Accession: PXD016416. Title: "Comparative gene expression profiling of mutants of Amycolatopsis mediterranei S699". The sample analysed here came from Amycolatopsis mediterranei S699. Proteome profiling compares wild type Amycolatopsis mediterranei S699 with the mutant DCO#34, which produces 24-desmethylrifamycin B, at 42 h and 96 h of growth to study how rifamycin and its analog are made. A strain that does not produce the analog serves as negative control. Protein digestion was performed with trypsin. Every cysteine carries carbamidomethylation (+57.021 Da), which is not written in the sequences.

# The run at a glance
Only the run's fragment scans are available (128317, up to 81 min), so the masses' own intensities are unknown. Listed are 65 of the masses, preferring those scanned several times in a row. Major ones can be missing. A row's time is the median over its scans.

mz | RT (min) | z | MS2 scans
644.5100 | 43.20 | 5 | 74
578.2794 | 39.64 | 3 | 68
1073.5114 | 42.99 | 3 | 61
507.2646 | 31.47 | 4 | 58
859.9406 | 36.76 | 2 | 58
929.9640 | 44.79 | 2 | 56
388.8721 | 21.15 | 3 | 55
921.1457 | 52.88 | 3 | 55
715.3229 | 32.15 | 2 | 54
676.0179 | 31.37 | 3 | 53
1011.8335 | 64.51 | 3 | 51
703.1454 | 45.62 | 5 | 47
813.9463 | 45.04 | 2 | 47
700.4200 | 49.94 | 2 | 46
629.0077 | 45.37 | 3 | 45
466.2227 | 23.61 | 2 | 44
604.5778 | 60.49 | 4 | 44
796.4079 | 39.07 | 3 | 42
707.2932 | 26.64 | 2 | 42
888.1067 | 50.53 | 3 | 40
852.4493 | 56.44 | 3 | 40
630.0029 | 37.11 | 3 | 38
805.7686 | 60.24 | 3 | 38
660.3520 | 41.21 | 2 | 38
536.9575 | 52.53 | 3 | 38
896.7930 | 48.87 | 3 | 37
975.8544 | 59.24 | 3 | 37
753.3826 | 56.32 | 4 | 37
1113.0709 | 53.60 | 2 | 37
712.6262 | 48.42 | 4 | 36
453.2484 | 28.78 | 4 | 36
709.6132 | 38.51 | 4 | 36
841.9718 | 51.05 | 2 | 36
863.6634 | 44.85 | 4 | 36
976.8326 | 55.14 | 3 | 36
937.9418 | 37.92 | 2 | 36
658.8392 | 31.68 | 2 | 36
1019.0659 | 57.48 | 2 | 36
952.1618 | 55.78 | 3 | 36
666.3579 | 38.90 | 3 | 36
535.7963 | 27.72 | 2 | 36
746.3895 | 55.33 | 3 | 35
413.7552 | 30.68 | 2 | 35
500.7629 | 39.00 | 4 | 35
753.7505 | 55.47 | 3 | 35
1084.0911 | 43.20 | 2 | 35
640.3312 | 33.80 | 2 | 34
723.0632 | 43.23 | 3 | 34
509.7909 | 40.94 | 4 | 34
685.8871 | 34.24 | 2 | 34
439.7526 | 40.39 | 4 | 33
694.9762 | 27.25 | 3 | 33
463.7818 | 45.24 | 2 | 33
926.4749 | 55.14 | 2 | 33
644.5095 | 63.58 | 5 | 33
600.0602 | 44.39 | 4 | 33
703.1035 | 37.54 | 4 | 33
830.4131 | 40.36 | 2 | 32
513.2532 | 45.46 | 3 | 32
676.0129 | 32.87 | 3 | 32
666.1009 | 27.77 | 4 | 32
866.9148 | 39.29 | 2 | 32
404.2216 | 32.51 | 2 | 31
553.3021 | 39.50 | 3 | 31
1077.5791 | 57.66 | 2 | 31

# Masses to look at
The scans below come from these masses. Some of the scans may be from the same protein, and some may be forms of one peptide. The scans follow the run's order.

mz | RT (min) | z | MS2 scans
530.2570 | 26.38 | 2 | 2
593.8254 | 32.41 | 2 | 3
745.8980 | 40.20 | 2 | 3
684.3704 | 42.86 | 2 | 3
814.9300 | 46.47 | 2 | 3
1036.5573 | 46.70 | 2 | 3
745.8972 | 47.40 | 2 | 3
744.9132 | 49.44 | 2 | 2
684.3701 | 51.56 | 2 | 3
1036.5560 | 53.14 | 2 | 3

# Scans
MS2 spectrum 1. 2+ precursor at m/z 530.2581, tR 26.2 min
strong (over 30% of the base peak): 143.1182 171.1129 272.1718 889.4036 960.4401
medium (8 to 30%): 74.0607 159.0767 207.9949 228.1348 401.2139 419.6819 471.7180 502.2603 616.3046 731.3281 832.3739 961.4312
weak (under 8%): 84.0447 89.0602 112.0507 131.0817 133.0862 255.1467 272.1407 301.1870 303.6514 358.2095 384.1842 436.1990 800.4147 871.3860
Proposed peptide: VAGTDNTPRE, 0.99
Interpreted peaks: 401.21: y3+, 502.26: y4+, 616.30: y5+, 731.33: y6+, 832.37: y7+, 889.40: y8+, 960.44: y9+, 171.11: b2+, 228.13: b3+, 384.18: y3-NH3+, 871.39: y8-H2O+, 436.20: y8-H2O++, 471.72: y9-H2O++, 143.12: a2+, 131.08: int. GT-CO, 159.08: int. GT, 74.06: imm. T, 84.04: imm. E-H2O

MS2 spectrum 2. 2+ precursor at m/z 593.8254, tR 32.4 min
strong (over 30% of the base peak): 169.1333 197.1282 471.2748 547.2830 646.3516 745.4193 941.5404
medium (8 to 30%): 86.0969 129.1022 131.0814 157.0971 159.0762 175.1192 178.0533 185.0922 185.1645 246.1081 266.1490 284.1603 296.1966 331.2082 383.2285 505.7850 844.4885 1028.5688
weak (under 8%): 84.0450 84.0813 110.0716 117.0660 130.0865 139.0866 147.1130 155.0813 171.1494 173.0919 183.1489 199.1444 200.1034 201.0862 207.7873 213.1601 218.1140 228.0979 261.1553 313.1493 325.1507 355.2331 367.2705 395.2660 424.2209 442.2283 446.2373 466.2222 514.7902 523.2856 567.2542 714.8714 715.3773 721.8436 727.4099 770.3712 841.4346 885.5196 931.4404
Proposed peptide: SASPVVVTDGVR, 0.99
Interpreted peaks: 175.12: y1+, 331.21: y3+, 446.24: y4+, 547.28: y5+, 646.35: y6+, 745.42: y7+, 844.49: y8+, 941.54: y9+, 471.27: y9++, 1028.57: y10+, 514.79: y10++, 159.08: b2+, 246.11: b3+, 442.23: b5+, 727.41: y7-H2O+, 505.79: y10-H2O++, 228.10: b3-H2O+, 325.15: b4-H2O+, 424.22: b5-H2O+, 523.29: b6-H2O+, 131.08: a2+, 218.11: a3+, 129.10: int. GV-CO, 157.10: int. GV, 169.13: int. PV-CO, 171.15: int. VV-CO, 185.09: int. SP, 197.13: int. PV, 199.14: int. VV, 266.15: int. SPV-H2O, 284.16: int. SPV, 296.20: int. PVV, 383.23: int. SPVV, 395.27: int. PVVV

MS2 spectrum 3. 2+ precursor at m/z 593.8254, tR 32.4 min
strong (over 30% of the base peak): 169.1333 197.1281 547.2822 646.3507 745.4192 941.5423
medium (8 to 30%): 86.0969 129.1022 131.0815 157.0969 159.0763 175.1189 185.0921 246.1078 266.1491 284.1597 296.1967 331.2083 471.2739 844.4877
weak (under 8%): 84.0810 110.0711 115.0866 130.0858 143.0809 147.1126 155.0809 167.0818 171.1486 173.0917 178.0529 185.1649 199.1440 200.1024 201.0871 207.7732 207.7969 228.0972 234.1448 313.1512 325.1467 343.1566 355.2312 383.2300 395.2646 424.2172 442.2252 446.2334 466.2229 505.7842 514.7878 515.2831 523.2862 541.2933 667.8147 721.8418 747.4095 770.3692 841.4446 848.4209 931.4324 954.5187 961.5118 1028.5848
The same precursor as scan 2 and at about the same time. The peaks in common include that scan's y4+, y5+, y6+, y7+, y8+, y9+, y9++ and y10++.
Proposed peptide: SASPVVVTDGVR, 0.99
Interpreted peaks: 175.12: y1+, 331.21: y3+, 446.23: y4+, 547.28: y5+, 646.35: y6+, 745.42: y7+, 844.49: y8+, 941.54: y9+, 471.27: y9++, 514.79: y10++, 159.08: b2+, 246.11: b3+, 343.16: b4+, 442.23: b5+, 541.29: b6+, 505.78: y10-H2O++, 228.10: b3-H2O+, 325.15: b4-H2O+, 424.22: b5-H2O+, 523.29: b6-H2O+, 131.08: a2+, 129.10: int. GV-CO, 157.10: int. GV, 167.08: int. SP-H2O, 169.13: int. PV-CO, 171.15: int. VV-CO, 185.09: int. SP, 197.13: int. PV, 199.14: int. VV, 266.15: int. SPV-H2O, 284.16: int. SPV, 296.20: int. PVV, 383.23: int. SPVV, 395.26: int. PVVV

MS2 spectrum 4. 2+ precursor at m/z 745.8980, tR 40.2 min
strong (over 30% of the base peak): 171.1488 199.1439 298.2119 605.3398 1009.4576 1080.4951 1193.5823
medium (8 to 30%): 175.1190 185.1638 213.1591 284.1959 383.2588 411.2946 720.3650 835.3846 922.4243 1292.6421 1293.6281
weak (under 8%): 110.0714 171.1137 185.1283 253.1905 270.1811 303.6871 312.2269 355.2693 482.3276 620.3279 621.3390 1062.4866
Proposed peptide: VVVLASSDDPYAVR, 0.99
Interpreted peaks: 175.12: y1+, 605.34: y5+, 720.37: y6+, 835.38: y7+, 922.42: y8+, 1009.46: y9+, 1080.50: y10+, 1193.58: y11+, 1292.64: y12+, 199.14: b2+, 298.21: b3+, 411.29: b4+, 482.33: b5+, 1062.49: y10-H2O+, 171.15: a2+, 171.11: int. AV, 185.13: int. LA, 185.16: int. VL-CO, 213.16: int. VL, 284.20: int. VLA, 312.23: int. VVL

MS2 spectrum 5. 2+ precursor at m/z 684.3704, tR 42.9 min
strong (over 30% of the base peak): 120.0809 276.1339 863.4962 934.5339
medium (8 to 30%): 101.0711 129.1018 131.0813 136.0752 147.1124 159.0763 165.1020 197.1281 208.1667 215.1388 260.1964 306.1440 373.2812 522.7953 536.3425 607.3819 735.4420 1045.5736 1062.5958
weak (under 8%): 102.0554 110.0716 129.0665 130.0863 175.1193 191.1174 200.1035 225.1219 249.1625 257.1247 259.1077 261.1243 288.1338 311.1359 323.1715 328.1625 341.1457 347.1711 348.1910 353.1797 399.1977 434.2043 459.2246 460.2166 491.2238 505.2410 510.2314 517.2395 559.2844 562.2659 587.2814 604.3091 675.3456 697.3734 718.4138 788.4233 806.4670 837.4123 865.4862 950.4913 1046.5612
Proposed peptide: SAFQAGAQAYLLK, 0.99
Interpreted peaks: 147.11: y1+, 260.20: y2+, 373.28: y3+, 536.34: y4+, 607.38: y5+, 735.44: y6+, 806.47: y7+, 863.50: y8+, 934.53: y9+, 1062.60: y10+, 159.08: b2+, 306.14: b3+, 434.20: b4+, 505.24: b5+, 562.27: b6+, 129.10: y1-H2O+, 130.09: y1-NH3+, 718.41: y6-NH3+, 1045.57: y10-NH3+, 288.13: b3-H2O+, 131.08: a2+, 129.07: int. AG, 200.10: int. QA, 257.12: int. QAG, 276.13: int. FQ, 328.16: int. QAGA, 347.17: int. AFQ, 348.19: int. AYL, 101.07: imm. Q, 120.08: imm. F, 136.08: imm. Y

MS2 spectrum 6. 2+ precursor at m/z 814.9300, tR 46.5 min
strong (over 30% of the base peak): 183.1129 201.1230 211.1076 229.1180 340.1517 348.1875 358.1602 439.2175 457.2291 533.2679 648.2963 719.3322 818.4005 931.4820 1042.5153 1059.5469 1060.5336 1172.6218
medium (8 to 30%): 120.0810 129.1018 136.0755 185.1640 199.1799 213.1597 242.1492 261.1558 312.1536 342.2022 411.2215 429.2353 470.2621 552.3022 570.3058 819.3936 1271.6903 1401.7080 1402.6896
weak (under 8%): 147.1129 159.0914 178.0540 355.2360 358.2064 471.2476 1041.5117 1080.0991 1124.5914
Proposed peptide: EVEVLQLVADGQSNK, 0.99
Interpreted peaks: 147.11: y1+, 261.16: y2+, 348.19: y3+, 533.27: y5+, 648.30: y6+, 719.33: y7+, 818.40: y8+, 931.48: y9+, 1059.55: y10+, 1172.62: y11+, 1271.69: y12+, 229.12: b2+, 358.16: b3+, 457.23: b4+, 129.10: y1-H2O+, 1042.52: y10-NH3+, 211.11: b2-H2O+, 340.15: b3-H2O+, 439.22: b4-H2O+, 552.30: b5-H2O+, 201.12: a2+, 429.24: a4+, 185.16: int. VL-CO, 213.16: int. VL, 242.15: int. LQ, 342.20: int. EVL, 355.24: int. LQL, 470.26: int. EVLQ

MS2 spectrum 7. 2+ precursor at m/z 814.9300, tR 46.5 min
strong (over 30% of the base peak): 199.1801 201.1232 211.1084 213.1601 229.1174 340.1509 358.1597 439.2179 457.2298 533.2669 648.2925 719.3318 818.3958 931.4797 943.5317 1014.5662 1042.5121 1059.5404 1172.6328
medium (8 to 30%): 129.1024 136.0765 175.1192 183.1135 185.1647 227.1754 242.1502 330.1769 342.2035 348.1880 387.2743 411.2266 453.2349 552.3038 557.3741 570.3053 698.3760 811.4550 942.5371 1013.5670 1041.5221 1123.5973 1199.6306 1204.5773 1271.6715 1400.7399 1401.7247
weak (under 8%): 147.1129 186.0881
Same precursor as scan 6 and at about the same time. Recurring here: scan 6's y3+, y5+, y6+, y7+, y8+, y9+, y10+ and y11+.
Proposed peptide: EVEVLQLVADGQSNK, 0.99
Interpreted peaks: 147.11: y1+, 348.19: y3+, 533.27: y5+, 648.29: y6+, 719.33: y7+, 818.40: y8+, 931.48: y9+, 1059.54: y10+, 1172.63: y11+, 1400.74: y13+, 229.12: b2+, 358.16: b3+, 457.23: b4+, 570.31: b5+, 698.38: b6+, 811.46: b7+, 129.10: y1-H2O+, 330.18: y3-H2O+, 1041.52: y10-H2O+, 1042.51: y10-NH3+, 211.11: b2-H2O+, 340.15: b3-H2O+, 439.22: b4-H2O+, 552.30: b5-H2O+, 201.12: a2+, 185.16: int. VL-CO, 186.09: int. GQ, 213.16: int. VL, 242.15: int. LQ
Likely also present: LLDSGQAGDNVGLLVR, charge 2, m/z 813.94; its peaks: 175.12: y1+, 227.18: b2+, 342.20: b3+, 557.37: y5+, 942.54: y9+, 1013.57: y10+

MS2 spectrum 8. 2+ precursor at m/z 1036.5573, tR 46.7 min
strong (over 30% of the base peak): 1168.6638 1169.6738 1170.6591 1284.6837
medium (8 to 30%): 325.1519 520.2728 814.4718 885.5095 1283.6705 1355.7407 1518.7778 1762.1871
Proposed peptide: VLEGGVYADPSVAPVLATGTR, 0.60
Interpreted peaks: 814.47: y8+, 885.51: y9+, 1168.66: y12+, 1283.67: y13+

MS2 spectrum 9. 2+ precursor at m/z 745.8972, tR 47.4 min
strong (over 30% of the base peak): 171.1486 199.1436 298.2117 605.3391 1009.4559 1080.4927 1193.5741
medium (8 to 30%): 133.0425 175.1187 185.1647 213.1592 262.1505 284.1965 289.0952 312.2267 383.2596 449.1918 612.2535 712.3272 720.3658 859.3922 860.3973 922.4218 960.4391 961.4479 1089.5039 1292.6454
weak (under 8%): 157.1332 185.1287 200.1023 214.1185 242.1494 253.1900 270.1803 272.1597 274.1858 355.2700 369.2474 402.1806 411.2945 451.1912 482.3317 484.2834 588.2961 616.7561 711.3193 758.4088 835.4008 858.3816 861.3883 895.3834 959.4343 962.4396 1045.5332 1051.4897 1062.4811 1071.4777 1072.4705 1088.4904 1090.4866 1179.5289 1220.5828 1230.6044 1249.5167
The same precursor as scan 4, but 7 min later. Recurring here: that scan's y1+, y5+, y6+, y8+, y9+, y10+, y11+ and y12+.
Proposed peptide: VVVLASSDDPYAVR, 0.99
Interpreted peaks: 175.12: y1+, 274.19: y2+, 605.34: y5+, 720.37: y6+, 922.42: y8+, 1009.46: y9+, 1080.49: y10+, 1193.57: y11+, 1292.65: y12+, 199.14: b2+, 298.21: b3+, 411.29: b4+, 482.33: b5+, 1062.48: y10-H2O+, 171.15: a2+, 157.13: int. LA-CO, 185.13: int. LA, 185.16: int. VL-CO, 213.16: int. VL, 272.16: int. LAS, 284.20: int. VLA, 312.23: int. VVL

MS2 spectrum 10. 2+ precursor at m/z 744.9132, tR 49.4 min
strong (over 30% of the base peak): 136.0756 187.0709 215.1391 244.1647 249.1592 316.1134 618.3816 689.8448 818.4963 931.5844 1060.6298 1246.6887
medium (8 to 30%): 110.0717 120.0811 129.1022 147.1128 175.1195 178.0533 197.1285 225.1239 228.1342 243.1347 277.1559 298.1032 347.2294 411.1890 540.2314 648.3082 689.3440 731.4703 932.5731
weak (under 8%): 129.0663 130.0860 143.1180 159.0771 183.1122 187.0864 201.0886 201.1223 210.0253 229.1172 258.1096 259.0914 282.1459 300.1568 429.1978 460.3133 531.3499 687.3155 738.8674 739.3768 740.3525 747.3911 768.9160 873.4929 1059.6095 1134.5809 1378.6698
Proposed peptide: EIGEELSLSALTVK, 0.99
Interpreted peaks: 147.11: y1+, 347.23: y3+, 460.31: y4+, 531.35: y5+, 618.38: y6+, 731.47: y7+, 818.50: y8+, 931.58: y9+, 1060.63: y10+, 1246.69: y12+, 243.13: b2+, 300.16: b3+, 429.20: b4+, 129.10: y1-H2O+, 130.09: y1-NH3+, 225.12: b2-H2O+, 282.15: b3-H2O+, 411.19: b4-H2O+, 540.23: b5-H2O+, 740.35: b7-H2O+, 215.14: a2+, 159.08: int. SA, 183.11: int. LS-H2O, 187.07: int. GE, 201.12: int. LS, 259.09: int. EE, 298.10: int. GEE-H2O, 316.11: int. GEE

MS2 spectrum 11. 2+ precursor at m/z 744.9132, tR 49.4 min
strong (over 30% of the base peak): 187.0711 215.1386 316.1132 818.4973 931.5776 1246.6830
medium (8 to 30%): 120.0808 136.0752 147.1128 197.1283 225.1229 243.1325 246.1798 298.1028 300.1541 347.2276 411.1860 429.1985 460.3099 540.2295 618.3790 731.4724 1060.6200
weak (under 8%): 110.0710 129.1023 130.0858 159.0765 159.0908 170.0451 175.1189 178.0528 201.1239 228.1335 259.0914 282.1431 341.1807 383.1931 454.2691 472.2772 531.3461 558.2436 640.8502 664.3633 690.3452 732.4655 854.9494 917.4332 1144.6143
The same precursor as scan 10 and at about the same time. Shared peaks include scan 10's y3+, y4+, y5+, y6+, y8+, y9+, y10+ and y12+.
Proposed peptide: EIGEELSLSALTVK, 0.99
Interpreted peaks: 147.11: y1+, 246.18: y2+, 347.23: y3+, 460.31: y4+, 531.35: y5+, 618.38: y6+, 818.50: y8+, 931.58: y9+, 1060.62: y10+, 1246.68: y12+, 243.13: b2+, 300.15: b3+, 429.20: b4+, 558.24: b5+, 129.10: y1-H2O+, 130.09: y1-NH3+, 225.12: b2-H2O+, 282.14: b3-H2O+, 411.19: b4-H2O+, 540.23: b5-H2O+, 215.14: a2+, 159.08: int. SA, 187.07: int. GE, 201.12: int. LS, 259.09: int. EE, 298.10: int. GEE-H2O, 316.11: int. GEE

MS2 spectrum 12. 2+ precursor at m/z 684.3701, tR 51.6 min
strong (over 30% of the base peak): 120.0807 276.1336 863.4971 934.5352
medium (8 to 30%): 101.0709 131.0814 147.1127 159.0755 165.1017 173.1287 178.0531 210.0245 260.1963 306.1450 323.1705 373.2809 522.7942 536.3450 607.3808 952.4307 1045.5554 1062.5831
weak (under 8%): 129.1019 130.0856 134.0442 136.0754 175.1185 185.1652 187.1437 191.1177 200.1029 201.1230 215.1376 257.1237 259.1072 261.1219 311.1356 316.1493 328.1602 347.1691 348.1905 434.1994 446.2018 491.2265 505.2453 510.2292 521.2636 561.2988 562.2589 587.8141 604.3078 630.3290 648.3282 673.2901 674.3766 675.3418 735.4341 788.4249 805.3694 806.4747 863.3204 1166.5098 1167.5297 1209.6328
The same precursor as scan 5, but 9 min later. The peaks in common include that scan's y3+, y4+, y5+, y6+, y7+, y8+, y9+ and y10+.
Proposed peptide: SAFQAGAQAYLLK, 0.99
Interpreted peaks: 147.11: y1+, 260.20: y2+, 373.28: y3+, 536.35: y4+, 607.38: y5+, 735.43: y6+, 806.47: y7+, 863.50: y8+, 934.54: y9+, 1062.58: y10+, 159.08: b2+, 306.15: b3+, 434.20: b4+, 505.25: b5+, 562.26: b6+, 129.10: y1-H2O+, 130.09: y1-NH3+, 1045.56: y10-NH3+, 131.08: a2+, 200.10: int. QA, 257.12: int. QAG, 276.13: int. FQ, 328.16: int. QAGA, 347.17: int. AFQ, 348.19: int. AYL, 101.07: imm. Q, 120.08: imm. F, 136.08: imm. Y

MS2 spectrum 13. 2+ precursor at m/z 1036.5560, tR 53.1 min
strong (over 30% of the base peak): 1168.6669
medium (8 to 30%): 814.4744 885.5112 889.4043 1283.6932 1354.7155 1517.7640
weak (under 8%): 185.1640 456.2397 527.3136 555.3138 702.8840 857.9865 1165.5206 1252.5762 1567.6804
Proposed peptide: VLEGGVYADPSVAPVLATGTR, 0.90
Interpreted peaks: 814.47: y8+, 885.51: y9+, 1168.67: y12+, 1283.69: y13+, 1354.72: y14+, 456.24: b5+, 555.31: b6+, 527.31: y11-H2O++, 185.16: a2+

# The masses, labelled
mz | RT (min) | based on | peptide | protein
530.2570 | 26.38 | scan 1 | VAGTDNTPRE | Two-component system response regulator (A0A9R0U845)
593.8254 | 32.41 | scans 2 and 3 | SASPVVVTDGVR | Two-component system response regulator (A0A9R0U845)
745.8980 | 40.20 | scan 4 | VVVLASSDDPYAVR | Two-component system response regulator (A0A9R0U845)
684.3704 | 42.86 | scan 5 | SAFQAGAQAYLLK | Two-component system response regulator (A0A9R0U845)
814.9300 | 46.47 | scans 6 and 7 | EVEVLQLVADGQSNK | Two-component system response regulator (A0A9R0U845)
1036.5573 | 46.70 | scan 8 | VLEGGVYADPSVAPVLATGTR (uncertain) | Two-component system response regulator (A0A9R0U845), if the peptide is right
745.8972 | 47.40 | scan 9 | VVVLASSDDPYAVR | Two-component system response regulator (A0A9R0U845)
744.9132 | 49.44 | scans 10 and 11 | EIGEELSLSALTVK | Two-component system response regulator (A0A9R0U845)
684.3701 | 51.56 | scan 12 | SAFQAGAQAYLLK | Two-component system response regulator (A0A9R0U845)
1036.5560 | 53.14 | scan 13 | VLEGGVYADPSVAPVLATGTR | Two-component system response regulator (A0A9R0U845)

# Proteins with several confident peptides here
- Scans 1, 2, 3, 4, 5, 6, 7, 9, 10, 11, 12 and 13: 7 peptides of Two-component system response regulator (RAM_13425, A0A9R0U845). These scans cover residues 54-92, 94-124 and 129-157 of its 186 residues. Scan 8 may belong here too.